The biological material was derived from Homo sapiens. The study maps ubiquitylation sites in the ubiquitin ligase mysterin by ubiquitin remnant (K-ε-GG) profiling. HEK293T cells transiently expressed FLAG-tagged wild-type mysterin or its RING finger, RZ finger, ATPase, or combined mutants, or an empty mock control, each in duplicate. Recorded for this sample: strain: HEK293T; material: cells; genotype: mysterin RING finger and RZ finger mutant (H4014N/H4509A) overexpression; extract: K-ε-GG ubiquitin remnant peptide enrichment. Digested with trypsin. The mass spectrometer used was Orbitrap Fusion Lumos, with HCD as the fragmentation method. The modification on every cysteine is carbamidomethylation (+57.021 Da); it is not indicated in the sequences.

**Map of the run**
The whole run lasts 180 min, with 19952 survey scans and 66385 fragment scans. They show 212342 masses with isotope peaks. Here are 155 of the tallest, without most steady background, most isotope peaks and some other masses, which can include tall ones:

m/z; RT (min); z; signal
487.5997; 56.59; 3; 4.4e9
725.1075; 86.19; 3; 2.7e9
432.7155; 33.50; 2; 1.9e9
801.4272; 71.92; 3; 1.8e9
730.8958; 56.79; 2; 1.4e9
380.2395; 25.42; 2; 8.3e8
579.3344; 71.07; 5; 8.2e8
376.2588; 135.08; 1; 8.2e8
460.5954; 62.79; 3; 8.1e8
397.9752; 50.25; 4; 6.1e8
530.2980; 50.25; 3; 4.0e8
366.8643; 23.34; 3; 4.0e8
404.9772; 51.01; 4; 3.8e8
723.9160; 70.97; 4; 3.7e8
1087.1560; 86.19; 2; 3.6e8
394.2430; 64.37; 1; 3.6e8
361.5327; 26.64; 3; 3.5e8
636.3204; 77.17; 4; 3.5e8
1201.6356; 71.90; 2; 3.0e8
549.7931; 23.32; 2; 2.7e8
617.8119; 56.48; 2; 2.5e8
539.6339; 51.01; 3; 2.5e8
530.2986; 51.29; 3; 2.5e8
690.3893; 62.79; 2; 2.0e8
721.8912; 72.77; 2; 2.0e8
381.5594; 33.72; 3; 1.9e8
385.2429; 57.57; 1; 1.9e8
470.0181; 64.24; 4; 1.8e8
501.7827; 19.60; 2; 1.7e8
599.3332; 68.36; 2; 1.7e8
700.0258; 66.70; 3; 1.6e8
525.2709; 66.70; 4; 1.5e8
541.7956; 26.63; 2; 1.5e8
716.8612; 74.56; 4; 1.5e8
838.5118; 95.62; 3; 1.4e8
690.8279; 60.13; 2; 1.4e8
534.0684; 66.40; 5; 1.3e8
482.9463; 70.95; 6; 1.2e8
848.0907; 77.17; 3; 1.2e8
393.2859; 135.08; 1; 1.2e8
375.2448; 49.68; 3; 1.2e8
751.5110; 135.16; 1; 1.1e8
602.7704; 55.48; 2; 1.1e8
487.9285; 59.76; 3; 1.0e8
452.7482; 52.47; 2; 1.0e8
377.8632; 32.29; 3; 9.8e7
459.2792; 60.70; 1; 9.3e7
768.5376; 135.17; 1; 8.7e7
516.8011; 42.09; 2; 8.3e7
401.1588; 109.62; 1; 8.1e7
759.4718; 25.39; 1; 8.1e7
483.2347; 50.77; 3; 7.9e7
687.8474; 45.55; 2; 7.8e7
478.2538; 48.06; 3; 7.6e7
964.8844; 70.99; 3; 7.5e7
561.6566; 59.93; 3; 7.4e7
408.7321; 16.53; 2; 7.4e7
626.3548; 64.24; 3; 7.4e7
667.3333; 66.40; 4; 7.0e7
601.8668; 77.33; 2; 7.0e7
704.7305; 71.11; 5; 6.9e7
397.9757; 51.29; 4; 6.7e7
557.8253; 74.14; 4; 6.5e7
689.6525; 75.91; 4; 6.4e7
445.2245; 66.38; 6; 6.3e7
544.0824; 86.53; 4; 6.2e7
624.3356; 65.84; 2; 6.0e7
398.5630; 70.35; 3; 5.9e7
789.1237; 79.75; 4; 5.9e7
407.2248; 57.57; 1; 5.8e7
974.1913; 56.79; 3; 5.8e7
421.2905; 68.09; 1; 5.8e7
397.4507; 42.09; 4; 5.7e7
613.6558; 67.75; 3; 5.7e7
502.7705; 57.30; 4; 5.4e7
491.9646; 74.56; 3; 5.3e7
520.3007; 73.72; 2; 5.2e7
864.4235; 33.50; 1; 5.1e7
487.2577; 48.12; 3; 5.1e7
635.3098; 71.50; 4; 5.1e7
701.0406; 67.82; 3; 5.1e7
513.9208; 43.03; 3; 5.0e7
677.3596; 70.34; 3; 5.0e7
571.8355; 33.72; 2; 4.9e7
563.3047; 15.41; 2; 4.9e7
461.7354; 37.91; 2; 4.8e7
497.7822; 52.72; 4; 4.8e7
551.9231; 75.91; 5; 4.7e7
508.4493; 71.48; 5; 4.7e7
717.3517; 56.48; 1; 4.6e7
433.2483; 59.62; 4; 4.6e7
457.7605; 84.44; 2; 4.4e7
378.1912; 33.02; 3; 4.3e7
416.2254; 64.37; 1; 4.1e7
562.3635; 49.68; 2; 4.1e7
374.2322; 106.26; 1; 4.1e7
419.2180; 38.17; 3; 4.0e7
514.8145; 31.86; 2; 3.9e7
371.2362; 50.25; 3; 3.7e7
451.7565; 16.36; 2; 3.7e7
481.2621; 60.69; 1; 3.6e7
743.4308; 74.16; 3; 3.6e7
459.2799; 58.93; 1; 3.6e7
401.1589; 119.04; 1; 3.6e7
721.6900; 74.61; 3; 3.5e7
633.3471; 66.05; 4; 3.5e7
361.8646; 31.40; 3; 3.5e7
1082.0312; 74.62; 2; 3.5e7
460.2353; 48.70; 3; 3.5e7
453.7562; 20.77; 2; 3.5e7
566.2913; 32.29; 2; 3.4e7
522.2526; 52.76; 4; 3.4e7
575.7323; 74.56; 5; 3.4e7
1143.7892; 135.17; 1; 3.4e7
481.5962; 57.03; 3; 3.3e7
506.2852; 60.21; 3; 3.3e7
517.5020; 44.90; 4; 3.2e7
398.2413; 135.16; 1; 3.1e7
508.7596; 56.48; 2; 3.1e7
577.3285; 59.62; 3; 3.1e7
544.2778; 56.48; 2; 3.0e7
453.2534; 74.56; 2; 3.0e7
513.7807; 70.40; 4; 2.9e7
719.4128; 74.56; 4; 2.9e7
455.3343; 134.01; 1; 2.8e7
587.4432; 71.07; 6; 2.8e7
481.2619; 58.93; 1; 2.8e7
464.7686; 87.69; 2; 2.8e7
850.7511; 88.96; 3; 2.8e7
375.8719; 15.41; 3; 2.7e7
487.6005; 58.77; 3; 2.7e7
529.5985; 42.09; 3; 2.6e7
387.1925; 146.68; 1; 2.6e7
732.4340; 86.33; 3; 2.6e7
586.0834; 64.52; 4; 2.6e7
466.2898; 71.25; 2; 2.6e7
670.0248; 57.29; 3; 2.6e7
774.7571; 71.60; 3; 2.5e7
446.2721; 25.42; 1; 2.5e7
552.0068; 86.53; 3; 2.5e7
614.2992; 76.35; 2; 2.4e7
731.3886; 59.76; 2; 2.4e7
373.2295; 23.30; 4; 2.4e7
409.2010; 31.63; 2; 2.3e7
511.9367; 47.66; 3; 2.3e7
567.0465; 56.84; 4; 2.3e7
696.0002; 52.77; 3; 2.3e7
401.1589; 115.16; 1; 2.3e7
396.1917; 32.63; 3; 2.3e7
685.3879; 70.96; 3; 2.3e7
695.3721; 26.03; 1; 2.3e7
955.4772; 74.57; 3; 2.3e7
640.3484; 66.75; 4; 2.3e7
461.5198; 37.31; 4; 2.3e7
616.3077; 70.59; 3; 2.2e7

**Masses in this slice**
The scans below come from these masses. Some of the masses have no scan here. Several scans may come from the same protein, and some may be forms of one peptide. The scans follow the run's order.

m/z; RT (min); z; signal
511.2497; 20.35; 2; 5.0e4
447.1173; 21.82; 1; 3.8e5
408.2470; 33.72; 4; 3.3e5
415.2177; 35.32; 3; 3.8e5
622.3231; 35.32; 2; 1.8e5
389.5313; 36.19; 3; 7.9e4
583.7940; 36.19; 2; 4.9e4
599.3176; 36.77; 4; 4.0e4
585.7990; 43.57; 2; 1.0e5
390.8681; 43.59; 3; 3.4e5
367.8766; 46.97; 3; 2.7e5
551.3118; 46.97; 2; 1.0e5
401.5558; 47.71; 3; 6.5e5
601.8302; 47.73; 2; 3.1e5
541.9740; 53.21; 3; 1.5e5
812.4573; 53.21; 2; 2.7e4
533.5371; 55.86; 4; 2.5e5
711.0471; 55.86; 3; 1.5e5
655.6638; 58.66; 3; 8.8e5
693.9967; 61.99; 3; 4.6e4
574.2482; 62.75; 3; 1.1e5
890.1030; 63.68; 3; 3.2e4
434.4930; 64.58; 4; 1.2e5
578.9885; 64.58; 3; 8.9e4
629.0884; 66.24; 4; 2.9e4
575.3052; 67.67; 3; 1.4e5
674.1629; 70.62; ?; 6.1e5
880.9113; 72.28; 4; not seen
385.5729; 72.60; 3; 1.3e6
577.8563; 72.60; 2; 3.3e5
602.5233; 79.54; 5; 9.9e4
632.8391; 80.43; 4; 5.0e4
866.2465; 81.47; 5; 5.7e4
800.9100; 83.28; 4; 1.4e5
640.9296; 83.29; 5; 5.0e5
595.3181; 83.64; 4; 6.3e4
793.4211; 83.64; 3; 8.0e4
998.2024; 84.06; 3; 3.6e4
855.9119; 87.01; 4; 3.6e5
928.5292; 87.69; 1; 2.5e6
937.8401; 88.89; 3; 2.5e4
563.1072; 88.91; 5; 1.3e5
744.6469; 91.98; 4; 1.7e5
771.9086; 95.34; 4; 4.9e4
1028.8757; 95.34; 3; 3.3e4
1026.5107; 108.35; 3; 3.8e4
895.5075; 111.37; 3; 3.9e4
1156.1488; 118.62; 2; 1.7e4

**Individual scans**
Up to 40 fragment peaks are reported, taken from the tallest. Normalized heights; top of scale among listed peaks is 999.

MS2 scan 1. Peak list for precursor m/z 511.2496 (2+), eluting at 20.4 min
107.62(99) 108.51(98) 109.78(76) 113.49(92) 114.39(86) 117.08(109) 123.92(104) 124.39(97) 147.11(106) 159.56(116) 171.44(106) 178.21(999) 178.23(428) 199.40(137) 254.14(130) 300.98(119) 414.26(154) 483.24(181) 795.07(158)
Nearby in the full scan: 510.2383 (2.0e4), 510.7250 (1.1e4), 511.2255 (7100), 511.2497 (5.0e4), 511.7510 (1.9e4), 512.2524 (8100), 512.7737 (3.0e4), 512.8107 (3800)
Peptide call: none found

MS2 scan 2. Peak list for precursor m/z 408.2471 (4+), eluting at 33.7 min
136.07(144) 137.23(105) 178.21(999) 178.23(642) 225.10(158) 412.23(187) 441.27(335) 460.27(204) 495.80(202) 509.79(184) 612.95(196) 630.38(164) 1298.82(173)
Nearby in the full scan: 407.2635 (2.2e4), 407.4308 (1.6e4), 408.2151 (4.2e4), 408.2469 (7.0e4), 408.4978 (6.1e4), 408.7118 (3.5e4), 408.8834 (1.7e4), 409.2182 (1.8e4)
Peptide call: RINVRIEHIKHSK
Posterior probability: 0.90
Next best: -
From: Large ribosomal subunit protein eL21 (RPL21, P46778)
Fragment assignments: b7^2 at 441.27; b8^2 at 509.79; b10^2 at 630.38

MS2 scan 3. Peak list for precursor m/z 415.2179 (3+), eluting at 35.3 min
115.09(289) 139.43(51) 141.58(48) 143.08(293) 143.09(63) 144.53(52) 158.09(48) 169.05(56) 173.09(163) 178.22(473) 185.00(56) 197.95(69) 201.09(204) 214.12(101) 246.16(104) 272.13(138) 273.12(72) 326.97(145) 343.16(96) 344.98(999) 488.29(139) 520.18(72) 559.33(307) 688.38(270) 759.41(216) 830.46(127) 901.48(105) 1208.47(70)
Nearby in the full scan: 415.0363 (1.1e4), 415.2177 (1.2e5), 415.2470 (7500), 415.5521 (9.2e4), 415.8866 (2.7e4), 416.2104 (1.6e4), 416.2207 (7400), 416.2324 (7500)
Peptide call: AAAEAAAEAK(+114.04)AR
Posterior probability: 0.99
Next best: -
From: Melanoma-associated antigen D2 (MAGED2, Q9UNF1)
Fragment assignments: a2 at 115.09; b2 at 143.08; y1-17 at 158.09; int. AE-28 at 173.09; int. AE at 201.09; b3 at 214.12; y2 at 246.16; int. AAE at 272.13; b4 at 343.16; y3 at 488.29; y4 at 559.33; y5 at 688.38; y6 at 759.41; y7 at 830.46; y8 at 901.48

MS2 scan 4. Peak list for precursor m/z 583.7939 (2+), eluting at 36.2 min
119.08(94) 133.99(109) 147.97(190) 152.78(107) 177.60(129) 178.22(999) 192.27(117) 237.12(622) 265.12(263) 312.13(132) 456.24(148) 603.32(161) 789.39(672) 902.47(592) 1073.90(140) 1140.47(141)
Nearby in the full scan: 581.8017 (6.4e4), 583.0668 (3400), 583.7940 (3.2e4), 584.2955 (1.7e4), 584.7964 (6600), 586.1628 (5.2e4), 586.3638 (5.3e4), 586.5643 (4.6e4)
Peptide call: TYLGEEGK(+114.04)R
Posterior probability: 0.90
Next best: -
From: N-terminal Xaa-Pro-Lys N-methyltransferase 1 (NTMT1, Q9BV86)
Fragment assignments: a2 at 237.12; b2 at 265.12; y4 at 603.32; y6 at 789.39; y7 at 902.47

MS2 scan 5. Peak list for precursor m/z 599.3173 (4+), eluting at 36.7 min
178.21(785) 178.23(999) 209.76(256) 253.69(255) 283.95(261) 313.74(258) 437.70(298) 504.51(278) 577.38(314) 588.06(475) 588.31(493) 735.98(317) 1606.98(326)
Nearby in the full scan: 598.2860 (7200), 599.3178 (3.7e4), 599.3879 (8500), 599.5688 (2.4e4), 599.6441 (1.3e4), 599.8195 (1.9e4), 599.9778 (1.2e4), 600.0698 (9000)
Peptide call: unidentified

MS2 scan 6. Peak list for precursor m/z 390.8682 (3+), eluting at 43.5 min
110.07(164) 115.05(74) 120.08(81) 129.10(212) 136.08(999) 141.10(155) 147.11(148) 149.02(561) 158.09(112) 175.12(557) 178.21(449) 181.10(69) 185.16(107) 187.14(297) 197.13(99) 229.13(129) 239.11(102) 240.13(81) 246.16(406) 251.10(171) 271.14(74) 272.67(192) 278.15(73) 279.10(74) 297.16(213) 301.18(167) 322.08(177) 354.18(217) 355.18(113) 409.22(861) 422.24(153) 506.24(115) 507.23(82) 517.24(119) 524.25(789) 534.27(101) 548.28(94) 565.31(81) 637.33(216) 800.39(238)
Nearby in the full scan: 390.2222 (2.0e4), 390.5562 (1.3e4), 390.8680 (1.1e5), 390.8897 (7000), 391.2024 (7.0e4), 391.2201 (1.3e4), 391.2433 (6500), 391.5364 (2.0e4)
Peptide call: QK(+114.04)YLDYAR
Posterior probability: 0.99
Next best: -
From: Melanoma-associated antigen D2 (MAGED2, Q9UNF1)
Fragment assignments: imm Y at 136.08; y1-17 at 158.09; y1 at 175.12; y2-17 at 229.13; y2 at 246.16; int. DY-28 at 251.10; int. DY at 279.10; b2-17 at 354.18; y3 at 409.22; y4-18 at 506.24; y4-17 at 507.23; b3-17 at 517.24; y4 at 524.25; b3 at 534.27; y5 at 637.33; y6 at 800.39

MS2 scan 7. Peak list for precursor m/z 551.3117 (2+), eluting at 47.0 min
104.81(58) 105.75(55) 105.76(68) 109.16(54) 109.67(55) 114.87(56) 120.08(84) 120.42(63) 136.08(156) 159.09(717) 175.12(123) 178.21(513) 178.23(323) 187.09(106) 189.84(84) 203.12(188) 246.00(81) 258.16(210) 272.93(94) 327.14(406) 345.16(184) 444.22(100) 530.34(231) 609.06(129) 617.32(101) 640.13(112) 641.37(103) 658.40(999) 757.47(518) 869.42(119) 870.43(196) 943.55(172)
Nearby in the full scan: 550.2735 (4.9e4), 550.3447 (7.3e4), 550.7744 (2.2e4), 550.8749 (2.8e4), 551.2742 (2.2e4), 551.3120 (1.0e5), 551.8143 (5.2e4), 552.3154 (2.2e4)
Peptide call: GTWVQLK(+114.04)R
Posterior probability: 0.99
Next best: -
From: Large ribosomal subunit protein eL21 (RPL21, P46778)
Fragment assignments: imm W at 159.09; y1 at 175.12; b3-18 at 327.14; b3 at 345.16; b4 at 444.22; y3 at 530.34; y4-17 at 641.37; y4 at 658.40; y5 at 757.47; y6 at 943.55

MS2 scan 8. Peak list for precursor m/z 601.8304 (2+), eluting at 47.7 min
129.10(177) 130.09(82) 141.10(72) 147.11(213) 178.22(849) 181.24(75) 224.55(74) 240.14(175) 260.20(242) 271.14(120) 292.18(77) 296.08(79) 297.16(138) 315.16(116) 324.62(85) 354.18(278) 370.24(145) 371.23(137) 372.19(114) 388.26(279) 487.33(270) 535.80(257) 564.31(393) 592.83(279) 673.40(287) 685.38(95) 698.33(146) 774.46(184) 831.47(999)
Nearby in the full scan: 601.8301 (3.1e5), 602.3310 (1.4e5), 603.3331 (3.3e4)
Peptide call: EK(+114.04)GTWVQLK
Posterior probability: 0.99
Next best: -
From: Large ribosomal subunit protein eL21 (RPL21, P46778)
Fragment assignments: y1-18 at 129.10; y1-17 at 130.09; y1 at 147.11; y2 at 260.20; b2-18 at 354.18; y3-18 at 370.24; y3-17 at 371.23; b2 at 372.19; y3 at 388.26; y4 at 487.33; prec-18^2 at 592.83; y5 at 673.40; b5-18 at 698.33; y6 at 774.46; y7 at 831.47

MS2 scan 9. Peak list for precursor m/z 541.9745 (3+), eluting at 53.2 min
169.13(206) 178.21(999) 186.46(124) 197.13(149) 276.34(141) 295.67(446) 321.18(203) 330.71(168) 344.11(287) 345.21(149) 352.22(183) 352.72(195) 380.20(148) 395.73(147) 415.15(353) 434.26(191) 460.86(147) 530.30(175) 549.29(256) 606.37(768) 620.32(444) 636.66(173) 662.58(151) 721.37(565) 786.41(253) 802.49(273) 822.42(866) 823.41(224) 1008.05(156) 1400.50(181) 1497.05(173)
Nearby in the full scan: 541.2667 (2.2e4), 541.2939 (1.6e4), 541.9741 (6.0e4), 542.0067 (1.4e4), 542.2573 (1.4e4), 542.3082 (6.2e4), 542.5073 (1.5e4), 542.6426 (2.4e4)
Peptide call: K(+114.04)HLLPVTTADLSSK
Posterior probability: 0.99
Next best: -
From: Solute carrier family 35 member E1 (SLC35E1, Q96K37)
Fragment assignments: int. PV-28 at 169.13; int. PV at 197.13; y3 at 321.18; b5^2 at 352.22; b2 at 380.20; y4 at 434.26; y5 at 549.29; b4 at 606.37; y6 at 620.32; y7 at 721.37; b6 at 802.49; y8 at 822.42

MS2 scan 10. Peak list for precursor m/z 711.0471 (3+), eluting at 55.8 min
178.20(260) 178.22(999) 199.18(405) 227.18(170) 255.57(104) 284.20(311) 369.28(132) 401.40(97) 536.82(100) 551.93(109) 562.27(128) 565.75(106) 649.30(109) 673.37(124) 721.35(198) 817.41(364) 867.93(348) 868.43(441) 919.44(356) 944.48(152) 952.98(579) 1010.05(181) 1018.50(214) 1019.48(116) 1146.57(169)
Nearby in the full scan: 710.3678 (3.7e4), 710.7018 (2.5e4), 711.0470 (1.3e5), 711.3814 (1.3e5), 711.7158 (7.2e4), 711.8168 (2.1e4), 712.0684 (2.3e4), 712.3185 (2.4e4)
Peptide call: LLGLTGSTK(+114.04)QVAQASHSYR
Posterior probability: 0.99
Next best: -
From: Protein SCO2 homolog, mitochondrial (SCO2, O43819)
Fragment assignments: a2 at 199.18; b2 at 227.18; b3 at 284.20; y4 at 562.27; y5 at 649.30; y14^2 at 817.41; y15^2 at 867.93; y15^2 M+1 at 868.43; y8 at 919.44; y17-17^2 at 944.48; y17^2 at 952.98; y9 at 1018.50; y10 at 1146.57

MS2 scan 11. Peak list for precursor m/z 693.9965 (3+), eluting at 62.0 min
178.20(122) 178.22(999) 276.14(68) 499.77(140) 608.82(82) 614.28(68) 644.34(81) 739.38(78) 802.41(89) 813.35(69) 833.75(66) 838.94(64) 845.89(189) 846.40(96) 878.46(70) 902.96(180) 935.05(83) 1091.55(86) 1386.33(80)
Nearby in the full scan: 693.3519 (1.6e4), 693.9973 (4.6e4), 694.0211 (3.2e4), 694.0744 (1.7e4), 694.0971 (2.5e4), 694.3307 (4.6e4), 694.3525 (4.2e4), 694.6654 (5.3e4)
Peptide call: K(+114.04)FMADCPHTIGVEFGTR
Posterior probability: 0.60
Next best: -
From: Ras-related protein Rab-14 (RAB14, P61106), if the peptide is right
Fragment assignments: y15^2 at 845.89; y8 at 878.46

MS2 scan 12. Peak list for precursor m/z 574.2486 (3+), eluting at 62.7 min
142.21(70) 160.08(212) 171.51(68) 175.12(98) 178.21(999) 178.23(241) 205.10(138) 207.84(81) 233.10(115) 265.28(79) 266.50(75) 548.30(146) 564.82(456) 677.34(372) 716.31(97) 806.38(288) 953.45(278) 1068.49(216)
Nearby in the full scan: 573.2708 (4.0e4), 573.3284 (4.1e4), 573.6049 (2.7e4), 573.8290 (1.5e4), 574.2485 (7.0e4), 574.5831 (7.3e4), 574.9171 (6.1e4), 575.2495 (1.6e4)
Peptide call: MTGSEFDFEEMK(+114.04)R
Posterior probability: 0.99
Next best: -
From: Rab GDP dissociation inhibitor beta (GDI2, P50395)
Fragment assignments: y1 at 175.12; a2 at 205.10; b2 at 233.10; y3 at 548.30; y4 at 677.34; y10^2 at 716.31; y5 at 806.38; y6 at 953.45; y7 at 1068.49

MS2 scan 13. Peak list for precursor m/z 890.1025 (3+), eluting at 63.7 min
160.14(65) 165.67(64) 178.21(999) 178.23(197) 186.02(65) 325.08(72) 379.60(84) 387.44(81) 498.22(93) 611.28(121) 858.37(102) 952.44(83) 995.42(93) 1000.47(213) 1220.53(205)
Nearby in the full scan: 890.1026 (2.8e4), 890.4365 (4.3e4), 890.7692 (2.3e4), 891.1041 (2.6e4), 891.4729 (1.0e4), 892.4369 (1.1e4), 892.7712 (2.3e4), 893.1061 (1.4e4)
Peptide call: SPLEK(+114.04)PHN(+0.98)GLLFPQHGDYQYGR
Posterior probability: 0.60
Next best: -
From: Solute carrier family 35 member E1 (SLC35E1, Q96K37), if the peptide is right
Fragment assignments: y8^2 at 498.22; y7 at 858.37; y8 at 995.42; y17^2 at 1000.47; y10 at 1220.53

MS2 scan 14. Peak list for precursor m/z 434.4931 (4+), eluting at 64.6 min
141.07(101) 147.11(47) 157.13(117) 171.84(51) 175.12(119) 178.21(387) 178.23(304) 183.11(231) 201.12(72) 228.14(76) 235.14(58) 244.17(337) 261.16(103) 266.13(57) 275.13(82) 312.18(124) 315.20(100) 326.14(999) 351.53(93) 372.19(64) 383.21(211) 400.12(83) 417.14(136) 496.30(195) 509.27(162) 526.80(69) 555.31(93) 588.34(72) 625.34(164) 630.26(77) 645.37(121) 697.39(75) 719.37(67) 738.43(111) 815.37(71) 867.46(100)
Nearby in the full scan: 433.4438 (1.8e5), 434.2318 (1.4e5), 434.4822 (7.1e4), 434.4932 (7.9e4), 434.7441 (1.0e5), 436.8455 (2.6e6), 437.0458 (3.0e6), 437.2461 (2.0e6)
Peptide call: EVLNAVK(+114.04)ELELAHR
Posterior probability: 0.99
Next best: -
From: RNA polymerase-associated protein CTR9 homolog (CTR9, Q6PD62)
Fragment assignments: y1 at 175.12; a2 at 201.12; y2 at 312.18; y3 at 383.21; y4 at 496.30; b5-18 at 509.27; y8^2 at 555.31; y5 at 625.34; y11^2 at 697.39; y6 at 738.43; y7 at 867.46

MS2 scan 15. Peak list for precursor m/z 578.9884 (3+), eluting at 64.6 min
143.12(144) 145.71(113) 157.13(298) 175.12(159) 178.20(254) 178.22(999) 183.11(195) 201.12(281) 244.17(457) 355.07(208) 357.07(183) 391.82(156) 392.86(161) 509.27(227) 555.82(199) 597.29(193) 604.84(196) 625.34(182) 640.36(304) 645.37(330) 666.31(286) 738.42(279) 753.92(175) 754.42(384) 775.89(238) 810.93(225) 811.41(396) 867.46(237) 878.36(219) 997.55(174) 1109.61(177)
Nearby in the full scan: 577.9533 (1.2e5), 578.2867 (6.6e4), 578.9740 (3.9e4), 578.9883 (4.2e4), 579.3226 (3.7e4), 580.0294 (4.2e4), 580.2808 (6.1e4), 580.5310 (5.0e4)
The same neutral mass as scan 14, in a different charge state and at about the same time. The peaks in common include scan 14's y1, y5, y6 and y7.
Peptide call: EVLNAVK(+114.04)ELELAHR
Posterior probability: 0.99
Next best: -
From: RNA polymerase-associated protein CTR9 homolog (CTR9, Q6PD62)
Fragment assignments: y1 at 175.12; a2 at 201.12; b5-18 at 509.27; b9^2 at 555.82; y9^2 at 604.84; y5 at 625.34; y10^2 at 640.36; y6 at 738.42; y12^2 at 753.92; y7 at 867.46; b8 at 997.55; y8 at 1109.61

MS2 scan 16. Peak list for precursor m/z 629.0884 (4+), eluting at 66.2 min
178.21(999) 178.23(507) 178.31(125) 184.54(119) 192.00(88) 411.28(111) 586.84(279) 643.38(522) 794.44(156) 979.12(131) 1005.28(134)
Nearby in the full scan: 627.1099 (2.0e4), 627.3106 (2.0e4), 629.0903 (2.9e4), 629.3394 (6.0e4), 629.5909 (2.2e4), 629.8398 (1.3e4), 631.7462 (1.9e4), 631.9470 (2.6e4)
Peptide call: EK(+114.04)IQQDADSVITVGRGEVVTVR
Posterior probability: 0.60
Next best: -
From: Golgi resident protein GCP60 (ACBD3, Q9H3P7), if the peptide is right
Fragment assignments: y11^2 at 586.84; y12^2 at 643.38

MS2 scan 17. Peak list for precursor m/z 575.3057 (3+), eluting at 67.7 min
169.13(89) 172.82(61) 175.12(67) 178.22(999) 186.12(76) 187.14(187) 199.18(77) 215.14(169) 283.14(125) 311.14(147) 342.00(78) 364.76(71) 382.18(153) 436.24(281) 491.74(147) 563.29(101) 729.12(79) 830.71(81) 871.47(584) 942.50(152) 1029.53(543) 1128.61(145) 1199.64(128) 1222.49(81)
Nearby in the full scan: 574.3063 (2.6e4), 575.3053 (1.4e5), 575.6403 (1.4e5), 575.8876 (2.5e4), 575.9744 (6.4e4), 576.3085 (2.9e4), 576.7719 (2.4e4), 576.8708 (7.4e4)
Peptide call: LTFYAVSAPEK(+114.04)LDR
Posterior probability: 0.99
Next best: -
From: Protein EFR3 homolog A (EFR3A, Q14156)
Fragment assignments: y1 at 175.12; a2 at 187.14; b2 at 215.14; int. FY-28 at 283.14; int. FY at 311.14; int. FYA at 382.18; y6^2 at 436.24; y6 at 871.47; y7 at 942.50; y8 at 1029.53; y9 at 1128.61; y10 at 1199.64

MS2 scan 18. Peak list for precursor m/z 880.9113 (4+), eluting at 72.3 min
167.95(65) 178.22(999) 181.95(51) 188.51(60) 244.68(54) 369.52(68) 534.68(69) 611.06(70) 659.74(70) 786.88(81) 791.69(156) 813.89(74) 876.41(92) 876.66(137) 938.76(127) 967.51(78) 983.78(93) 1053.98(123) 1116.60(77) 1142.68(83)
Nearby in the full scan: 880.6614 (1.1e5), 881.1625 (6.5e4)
Peptide call: no reliable match

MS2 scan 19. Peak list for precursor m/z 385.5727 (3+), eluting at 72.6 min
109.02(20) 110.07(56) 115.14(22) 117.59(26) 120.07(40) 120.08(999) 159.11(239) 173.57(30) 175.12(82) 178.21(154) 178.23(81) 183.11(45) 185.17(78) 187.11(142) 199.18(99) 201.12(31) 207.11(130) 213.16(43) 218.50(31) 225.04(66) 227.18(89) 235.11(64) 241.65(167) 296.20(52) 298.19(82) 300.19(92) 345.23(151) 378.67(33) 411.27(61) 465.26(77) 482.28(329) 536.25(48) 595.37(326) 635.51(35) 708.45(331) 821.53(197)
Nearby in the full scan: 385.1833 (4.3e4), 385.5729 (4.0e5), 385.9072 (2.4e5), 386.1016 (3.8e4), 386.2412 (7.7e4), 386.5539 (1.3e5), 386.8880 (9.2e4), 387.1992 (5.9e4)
Peptide call: FSVLLLHGIR
Posterior probability: 0.99
Next best: -
From: Putative protein-lysine deacylase ABHD14B (ABHD14B, Q96IU4)
Fragment assignments: imm H at 110.07; imm F at 120.08; int. SV-28 at 159.11; y1 at 175.12; int. VL-28 at 185.17; int. SV at 187.11; int. LL-28 at 199.18; a2 at 207.11; int. VL at 213.16; int. LL at 227.18; b2 at 235.11; y4^2 at 241.65; y5^2 at 298.19; int. SVL at 300.19; y3 at 345.23; y7^2 at 411.27; y4-17 at 465.26; y4 at 482.28; y5 at 595.37; y6 at 708.45; y7 at 821.53

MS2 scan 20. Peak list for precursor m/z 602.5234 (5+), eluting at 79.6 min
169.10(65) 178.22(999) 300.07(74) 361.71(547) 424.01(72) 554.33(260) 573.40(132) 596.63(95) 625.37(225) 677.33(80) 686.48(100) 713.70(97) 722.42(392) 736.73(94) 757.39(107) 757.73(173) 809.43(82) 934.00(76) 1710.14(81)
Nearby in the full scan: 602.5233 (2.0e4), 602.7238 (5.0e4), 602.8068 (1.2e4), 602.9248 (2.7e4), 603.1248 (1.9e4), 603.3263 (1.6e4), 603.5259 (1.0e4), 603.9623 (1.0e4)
Peptide call: QFFLQFHFKM(+15.99)EKPPAPPSLPAGPPGVK
Posterior probability: 0.60
Next best: -
From: Splicing factor 3A subunit 2 (SF3A2, Q15428), if the peptide is right
Fragment assignments: int. PA at 169.10; y8^2 at 361.71; y6 at 554.33; y7 at 625.37; b10-17^2 at 677.33; y8 at 722.42

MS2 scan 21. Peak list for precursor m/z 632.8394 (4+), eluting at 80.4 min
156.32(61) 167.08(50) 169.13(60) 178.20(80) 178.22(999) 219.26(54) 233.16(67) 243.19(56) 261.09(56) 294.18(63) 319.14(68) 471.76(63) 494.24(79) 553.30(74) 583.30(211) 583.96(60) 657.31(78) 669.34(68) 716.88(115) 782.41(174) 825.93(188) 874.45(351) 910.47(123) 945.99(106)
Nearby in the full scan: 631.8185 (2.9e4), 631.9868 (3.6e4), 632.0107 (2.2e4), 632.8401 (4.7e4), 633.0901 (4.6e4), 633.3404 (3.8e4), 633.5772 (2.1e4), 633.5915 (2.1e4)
Peptide call: ESLPVIAAPSMWTRPQIK(+114.04)DFK
Posterior probability: 0.80
Next best: ESLPVIAAPSMWTRPQIKDFK(+114.04) (0.10)
The fragments leave the site open.
From: Golgi resident protein GCP60 (ACBD3, Q9H3P7)
Fragment assignments for the leading candidate: y2 at 294.18; y13^3 at 583.30; y10^2 at 716.88; y11^2 at 782.41; y12^2 at 825.93; y13^2 at 874.45

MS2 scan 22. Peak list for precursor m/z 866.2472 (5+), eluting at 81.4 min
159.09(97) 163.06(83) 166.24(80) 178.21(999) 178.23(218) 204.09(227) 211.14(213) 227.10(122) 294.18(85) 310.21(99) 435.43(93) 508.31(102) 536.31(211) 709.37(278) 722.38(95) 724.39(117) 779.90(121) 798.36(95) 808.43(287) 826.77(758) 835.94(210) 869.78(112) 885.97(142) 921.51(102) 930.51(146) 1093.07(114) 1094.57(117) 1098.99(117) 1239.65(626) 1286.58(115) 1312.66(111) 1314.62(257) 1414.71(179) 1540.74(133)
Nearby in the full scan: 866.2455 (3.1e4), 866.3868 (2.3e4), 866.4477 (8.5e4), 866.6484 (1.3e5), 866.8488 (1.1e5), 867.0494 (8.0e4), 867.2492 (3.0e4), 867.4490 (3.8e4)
Peptide call: EKEELIEEWQPEPLVPPVPK(+114.04)DHPALNYNIVSGPPSHK
Posterior probability: 0.60
Next best: -
From: Serine palmitoyltransferase 1 (SPTLC1, O15269), if the peptide is right
Fragment assignments: imm W at 159.09; int. PL at 211.14; int. PE at 227.10; int. VPP at 294.18; int. PLV at 310.21; int. PEPLV at 536.31; y7 at 709.37; b6-18 at 724.39; y8 at 808.43; y22^3 at 826.77; y9 at 921.51; y19^2 at 1093.07; y22^2 at 1239.65; y12 at 1312.66; b10 at 1314.62; b12 at 1540.74

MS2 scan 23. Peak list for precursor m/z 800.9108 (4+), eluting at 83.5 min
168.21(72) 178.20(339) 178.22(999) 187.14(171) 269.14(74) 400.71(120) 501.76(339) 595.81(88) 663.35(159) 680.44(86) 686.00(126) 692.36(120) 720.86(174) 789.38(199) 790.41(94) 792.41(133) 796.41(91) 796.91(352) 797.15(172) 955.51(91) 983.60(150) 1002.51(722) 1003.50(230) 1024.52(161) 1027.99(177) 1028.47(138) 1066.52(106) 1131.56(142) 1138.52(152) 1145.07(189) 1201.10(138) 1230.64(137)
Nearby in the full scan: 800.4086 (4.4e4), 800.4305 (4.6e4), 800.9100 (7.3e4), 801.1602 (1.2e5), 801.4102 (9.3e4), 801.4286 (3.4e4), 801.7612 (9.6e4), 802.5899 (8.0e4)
Peptide call: IIRPLSVFGYTDNFHGGHFEIHFNQVR
Posterior probability: 0.90
Next best: -
From: Acyl-CoA dehydrogenase family member 11 (ACAD11, Q709F0)
Fragment assignments: y6^2 at 400.71; y5 at 663.35; b6 at 680.44; y11^2 at 692.36; y12^2 at 720.86; y13^2 at 789.38; prec-18^4 at 796.41; b9 at 983.60; y8-18 at 1024.52; y17^2 at 1027.99; b21^2 at 1201.10

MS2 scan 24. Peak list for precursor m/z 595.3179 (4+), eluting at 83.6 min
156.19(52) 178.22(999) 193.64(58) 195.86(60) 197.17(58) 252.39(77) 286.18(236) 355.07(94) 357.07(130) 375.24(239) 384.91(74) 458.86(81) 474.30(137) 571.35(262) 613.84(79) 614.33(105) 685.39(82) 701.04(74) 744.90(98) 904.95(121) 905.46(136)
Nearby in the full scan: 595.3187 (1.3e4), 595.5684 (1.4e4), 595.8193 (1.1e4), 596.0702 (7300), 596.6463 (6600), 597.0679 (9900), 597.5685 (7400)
Peptide call: KILSENFGSIHVYFGDPVSLR
Posterior probability: 0.90
Next best: -
From: Dihydroxyacetone phosphate acyltransferase (GNPAT, O15228)
Fragment assignments: b5^2 at 286.18; y3 at 375.24; y4 at 474.30; b5 at 571.35; b11^2 at 613.84; b6 at 685.39; b13^2 at 744.90

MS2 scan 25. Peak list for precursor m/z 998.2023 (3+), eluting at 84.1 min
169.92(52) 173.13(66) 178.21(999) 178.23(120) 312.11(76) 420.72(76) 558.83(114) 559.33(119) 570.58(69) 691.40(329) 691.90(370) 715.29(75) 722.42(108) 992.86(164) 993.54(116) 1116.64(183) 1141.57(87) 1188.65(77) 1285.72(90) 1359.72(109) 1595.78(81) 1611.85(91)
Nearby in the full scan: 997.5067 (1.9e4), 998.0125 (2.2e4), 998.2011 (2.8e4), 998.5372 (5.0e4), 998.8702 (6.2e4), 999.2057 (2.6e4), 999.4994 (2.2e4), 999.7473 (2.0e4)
Peptide call: QFFLQFHFKMEKPPAPPSLPAGPPGVK
Posterior probability: 0.60
Next best: -
From: Splicing factor 3A subunit 2 (SF3A2, Q15428), if the peptide is right
Fragment assignments: y12^2 at 558.83; y15^2 at 691.40; y15^2 M+1 at 691.90; y8 at 722.42; y12 at 1116.64; y24^2 at 1285.72

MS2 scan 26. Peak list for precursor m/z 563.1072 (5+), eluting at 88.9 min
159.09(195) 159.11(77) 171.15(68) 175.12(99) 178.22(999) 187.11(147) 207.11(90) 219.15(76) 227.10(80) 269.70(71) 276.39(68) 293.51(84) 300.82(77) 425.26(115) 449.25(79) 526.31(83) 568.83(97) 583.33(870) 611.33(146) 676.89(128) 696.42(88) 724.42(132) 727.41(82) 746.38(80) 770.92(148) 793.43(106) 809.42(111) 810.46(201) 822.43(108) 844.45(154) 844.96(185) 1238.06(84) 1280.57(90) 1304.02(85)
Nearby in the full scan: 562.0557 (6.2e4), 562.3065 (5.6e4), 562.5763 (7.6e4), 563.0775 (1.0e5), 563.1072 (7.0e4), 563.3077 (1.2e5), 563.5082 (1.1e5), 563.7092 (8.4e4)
Peptide call: FSVLLLHGIRFSSETWQNLGTLHR
Posterior probability: 0.90
Next best: -
From: Putative protein-lysine deacylase ABHD14B (ABHD14B, Q96IU4)
Fragment assignments: imm W at 159.09; int. SV-28 at 159.11; y1 at 175.12; int. SV at 187.11; a2 at 207.11; y3 at 425.26; y4 at 526.31; y5 at 583.33; b12-18^2 at 676.89; y6 at 696.42; y7-17 at 793.43; y7 at 810.46; b15^2 at 844.45; b15^2 M+1 at 844.96

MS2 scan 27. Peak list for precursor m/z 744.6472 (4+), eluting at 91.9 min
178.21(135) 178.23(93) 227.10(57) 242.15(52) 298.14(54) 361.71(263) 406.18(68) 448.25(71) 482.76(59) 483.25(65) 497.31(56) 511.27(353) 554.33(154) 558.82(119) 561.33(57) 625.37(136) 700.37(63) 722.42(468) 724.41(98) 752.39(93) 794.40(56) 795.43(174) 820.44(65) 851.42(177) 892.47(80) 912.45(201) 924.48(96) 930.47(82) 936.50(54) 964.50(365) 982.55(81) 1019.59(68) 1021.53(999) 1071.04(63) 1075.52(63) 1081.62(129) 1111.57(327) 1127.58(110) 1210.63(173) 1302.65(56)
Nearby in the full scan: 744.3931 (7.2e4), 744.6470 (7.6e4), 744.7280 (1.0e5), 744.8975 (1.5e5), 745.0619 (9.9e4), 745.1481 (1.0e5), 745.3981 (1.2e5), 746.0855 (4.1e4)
Peptide call: (-17.03)-QFFLQFHFKMEKPPAPPSLPAGPPGVK
Posterior probability: 0.90
Next best: -
From: Splicing factor 3A subunit 2 (SF3A2, Q15428)
Fragment assignments: y8^2 at 361.71; b3 at 406.18; y5 at 497.31; y6 at 554.33; y12^2 at 558.82; y7 at 625.37; y8 at 722.42; b6 at 794.40; b15^2 at 930.47; y11 at 1019.59; b18^2 at 1071.04; b19^2 at 1127.58

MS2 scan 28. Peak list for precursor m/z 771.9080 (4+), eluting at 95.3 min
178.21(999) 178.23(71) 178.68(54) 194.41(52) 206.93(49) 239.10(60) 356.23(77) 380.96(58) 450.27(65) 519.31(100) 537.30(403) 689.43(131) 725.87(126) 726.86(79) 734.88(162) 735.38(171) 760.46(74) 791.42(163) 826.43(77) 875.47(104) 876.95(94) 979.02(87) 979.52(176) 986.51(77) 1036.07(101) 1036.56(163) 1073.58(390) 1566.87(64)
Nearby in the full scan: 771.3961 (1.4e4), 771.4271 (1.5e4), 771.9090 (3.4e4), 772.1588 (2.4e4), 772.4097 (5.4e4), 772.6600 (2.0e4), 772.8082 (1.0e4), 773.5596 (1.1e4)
Peptide call: EIDK(+114.04)NDHLYILLSTLEPTDAGILGTTK
Posterior probability: 0.90
Next best: -
From: Melanoma-associated antigen D2 (MAGED2, Q9UNF1)
Fragment assignments: y5 at 519.31; y11^2 at 537.30; y7 at 689.43; b11-18^2 at 725.87; b11^2 at 734.88; b11^2 M+1 at 735.38; y8 at 760.46; b12^2 at 791.42; b13-17^2 at 826.43; y9 at 875.47; b14-17^2 at 876.95; y11 at 1073.58

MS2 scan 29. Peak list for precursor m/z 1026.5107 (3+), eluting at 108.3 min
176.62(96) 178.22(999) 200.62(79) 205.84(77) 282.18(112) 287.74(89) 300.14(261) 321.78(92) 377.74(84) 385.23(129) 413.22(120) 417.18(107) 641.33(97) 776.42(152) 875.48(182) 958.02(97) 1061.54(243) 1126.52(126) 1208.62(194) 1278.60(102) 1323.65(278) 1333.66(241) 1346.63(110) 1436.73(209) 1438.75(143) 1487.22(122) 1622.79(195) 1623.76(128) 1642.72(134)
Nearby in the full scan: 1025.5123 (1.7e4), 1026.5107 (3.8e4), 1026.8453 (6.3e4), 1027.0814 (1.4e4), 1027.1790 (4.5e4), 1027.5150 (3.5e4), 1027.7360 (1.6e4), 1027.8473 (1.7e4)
Peptide call: MPAILDGEEAVSK(+114.04)WLDFGEVSTQEALK
Posterior probability: 0.90
Next best: -
From: Abasic site processing protein HMCES (HMCES, Q96FZ2)
Fragment assignments: int. PAI at 282.18; b3 at 300.14; b4 at 413.22; b6 at 641.33; y7 at 776.42; y8 at 875.48; y10 at 1061.54; y11 at 1208.62; y12 at 1323.65; y13 at 1436.73; y14 at 1622.79; b14-18 at 1623.76

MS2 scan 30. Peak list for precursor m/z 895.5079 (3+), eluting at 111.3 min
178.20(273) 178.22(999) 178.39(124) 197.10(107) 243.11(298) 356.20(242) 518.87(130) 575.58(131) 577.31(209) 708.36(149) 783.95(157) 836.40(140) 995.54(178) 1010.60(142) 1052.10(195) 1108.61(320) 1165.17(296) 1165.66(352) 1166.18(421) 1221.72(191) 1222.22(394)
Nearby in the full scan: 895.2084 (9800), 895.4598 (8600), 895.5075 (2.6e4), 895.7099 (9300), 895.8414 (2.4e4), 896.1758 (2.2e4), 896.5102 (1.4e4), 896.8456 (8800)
Peptide call: NQLLNIFVRPSLVAVALQMTPGFR
Posterior probability: 0.90
Next best: -
From: Dihydroxyacetone phosphate acyltransferase (GNPAT, O15228)
Fragment assignments: b2 at 243.11; b3 at 356.20; y5 at 577.31; y6 at 708.36; y7 at 836.40; y20^2 at 1108.61; y21^2 at 1165.17; y22^2 at 1221.72; y22^2 M+1 at 1222.22

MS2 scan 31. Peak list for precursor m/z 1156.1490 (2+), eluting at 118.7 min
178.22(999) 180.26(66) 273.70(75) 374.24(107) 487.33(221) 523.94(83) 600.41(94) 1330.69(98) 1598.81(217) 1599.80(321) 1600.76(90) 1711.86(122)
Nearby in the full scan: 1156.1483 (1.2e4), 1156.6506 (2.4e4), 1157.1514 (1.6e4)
Peptide call: LLIFIIPGNPGFSAFYVPFAK
Posterior probability: 0.60
Next best: -
From: Lipid droplet-associated hydrolase (LDAH, Q9H6V9), if the peptide is right
Fragment assignments: int. LIF at 374.24; b4 at 487.33; b5 at 600.41; y12 at 1330.69; y15 at 1598.81; y15 M+1 at 1599.80; y16 at 1711.86

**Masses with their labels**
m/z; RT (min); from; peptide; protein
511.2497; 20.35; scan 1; no label; -
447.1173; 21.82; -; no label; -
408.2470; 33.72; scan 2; RINVRIEHIKHSK; RPL21
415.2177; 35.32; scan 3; AAAEAAAEAK(+114.04)AR; MAGED2
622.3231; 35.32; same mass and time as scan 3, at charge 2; AAAEAAAEAK(+114.04)AR; MAGED2
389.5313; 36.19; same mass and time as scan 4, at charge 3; TYLGEEGK(+114.04)R; NTMT1
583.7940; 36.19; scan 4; TYLGEEGK(+114.04)R; NTMT1
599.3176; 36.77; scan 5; no label; -
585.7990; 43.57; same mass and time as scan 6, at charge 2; QK(+114.04)YLDYAR; MAGED2
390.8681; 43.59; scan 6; QK(+114.04)YLDYAR; MAGED2
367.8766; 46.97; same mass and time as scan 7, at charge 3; GTWVQLK(+114.04)R; RPL21
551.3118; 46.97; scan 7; GTWVQLK(+114.04)R; RPL21
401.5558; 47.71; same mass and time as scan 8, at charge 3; EK(+114.04)GTWVQLK; RPL21
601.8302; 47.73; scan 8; EK(+114.04)GTWVQLK; RPL21
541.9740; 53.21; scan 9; K(+114.04)HLLPVTTADLSSK; SLC35E1
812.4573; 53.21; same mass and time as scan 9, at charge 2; K(+114.04)HLLPVTTADLSSK; SLC35E1
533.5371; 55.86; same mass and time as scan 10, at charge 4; LLGLTGSTK(+114.04)QVAQASHSYR; SCO2
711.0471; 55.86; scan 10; LLGLTGSTK(+114.04)QVAQASHSYR; SCO2
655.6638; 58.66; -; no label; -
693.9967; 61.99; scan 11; K(+114.04)FMADCPHTIGVEFGTR (uncertain); RAB14, if the peptide is right
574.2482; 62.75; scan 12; MTGSEFDFEEMK(+114.04)R; GDI2
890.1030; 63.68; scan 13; SPLEK(+114.04)PHN(+0.98)GLLFPQHGDYQYGR (uncertain); SLC35E1, if the peptide is right
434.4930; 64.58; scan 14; EVLNAVK(+114.04)ELELAHR; CTR9
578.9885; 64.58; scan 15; EVLNAVK(+114.04)ELELAHR; CTR9
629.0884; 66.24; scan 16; EK(+114.04)IQQDADSVITVGRGEVVTVR (uncertain); ACBD3, if the peptide is right
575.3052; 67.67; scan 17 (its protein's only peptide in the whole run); LTFYAVSAPEK(+114.04)LDR; EFR3A (rests on one peptide)
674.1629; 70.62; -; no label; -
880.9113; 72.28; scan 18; no label; -
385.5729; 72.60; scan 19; FSVLLLHGIR; ABHD14B
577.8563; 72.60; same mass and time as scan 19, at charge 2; FSVLLLHGIR; ABHD14B
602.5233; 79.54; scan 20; QFFLQFHFKM(+15.99)EKPPAPPSLPAGPPGVK (uncertain); SF3A2, if the peptide is right
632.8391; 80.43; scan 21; ESLPVIAAPSMWTRPQIK(+114.04)DFK (site uncertain); ACBD3
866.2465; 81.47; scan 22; EKEELIEEWQPEPLVPPVPK(+114.04)DHPALNYNIVSGPPSHK (uncertain); SPTLC1, if the peptide is right
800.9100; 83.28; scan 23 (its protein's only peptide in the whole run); IIRPLSVFGYTDNFHGGHFEIHFNQVR; ACAD11 (rests on one peptide)
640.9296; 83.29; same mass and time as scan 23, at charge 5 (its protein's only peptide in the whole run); IIRPLSVFGYTDNFHGGHFEIHFNQVR; ACAD11 (rests on one peptide)
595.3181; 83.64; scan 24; KILSENFGSIHVYFGDPVSLR; GNPAT
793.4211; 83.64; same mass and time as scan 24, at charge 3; KILSENFGSIHVYFGDPVSLR; GNPAT
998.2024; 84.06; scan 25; QFFLQFHFKMEKPPAPPSLPAGPPGVK (uncertain); SF3A2, if the peptide is right
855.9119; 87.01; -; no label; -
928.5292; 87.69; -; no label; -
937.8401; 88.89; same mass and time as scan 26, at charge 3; FSVLLLHGIRFSSETWQNLGTLHR; ABHD14B
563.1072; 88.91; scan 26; FSVLLLHGIRFSSETWQNLGTLHR; ABHD14B
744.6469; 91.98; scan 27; (-17.03)-QFFLQFHFKMEKPPAPPSLPAGPPGVK; SF3A2
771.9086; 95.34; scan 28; EIDK(+114.04)NDHLYILLSTLEPTDAGILGTTK; MAGED2
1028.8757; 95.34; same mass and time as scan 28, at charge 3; EIDK(+114.04)NDHLYILLSTLEPTDAGILGTTK; MAGED2
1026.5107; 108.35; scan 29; MPAILDGEEAVSK(+114.04)WLDFGEVSTQEALK; HMCES
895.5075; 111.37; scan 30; NQLLNIFVRPSLVAVALQMTPGFR; GNPAT
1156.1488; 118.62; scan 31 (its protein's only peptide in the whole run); LLIFIIPGNPGFSAFYVPFAK (uncertain); LDAH, if the peptide is right (rests on one peptide)

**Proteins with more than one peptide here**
- Scans 2, 7 and 8: 3 peptides of Large ribosomal subunit protein eL21 (RPL21, P46778). These scans cover residues 88-100 and 121-130 of its 160 residues.
- Scans 3, 6 and 28: 3 peptides of Melanoma-associated antigen D2 (MAGED2, Q9UNF1). These scans cover residues 338-364, 423-430 and 485-496 of its 606 residues.
- Scans 19 and 26: 2 peptides of Putative protein-lysine deacylase ABHD14B (ABHD14B, Q96IU4). These scans cover residues 33-56 of its 210 residues.
- Scans 24 and 30: 2 peptides of Dihydroxyacetone phosphate acyltransferase (GNPAT, O15228). These scans cover residues 315-335 and 483-506 of its 680 residues.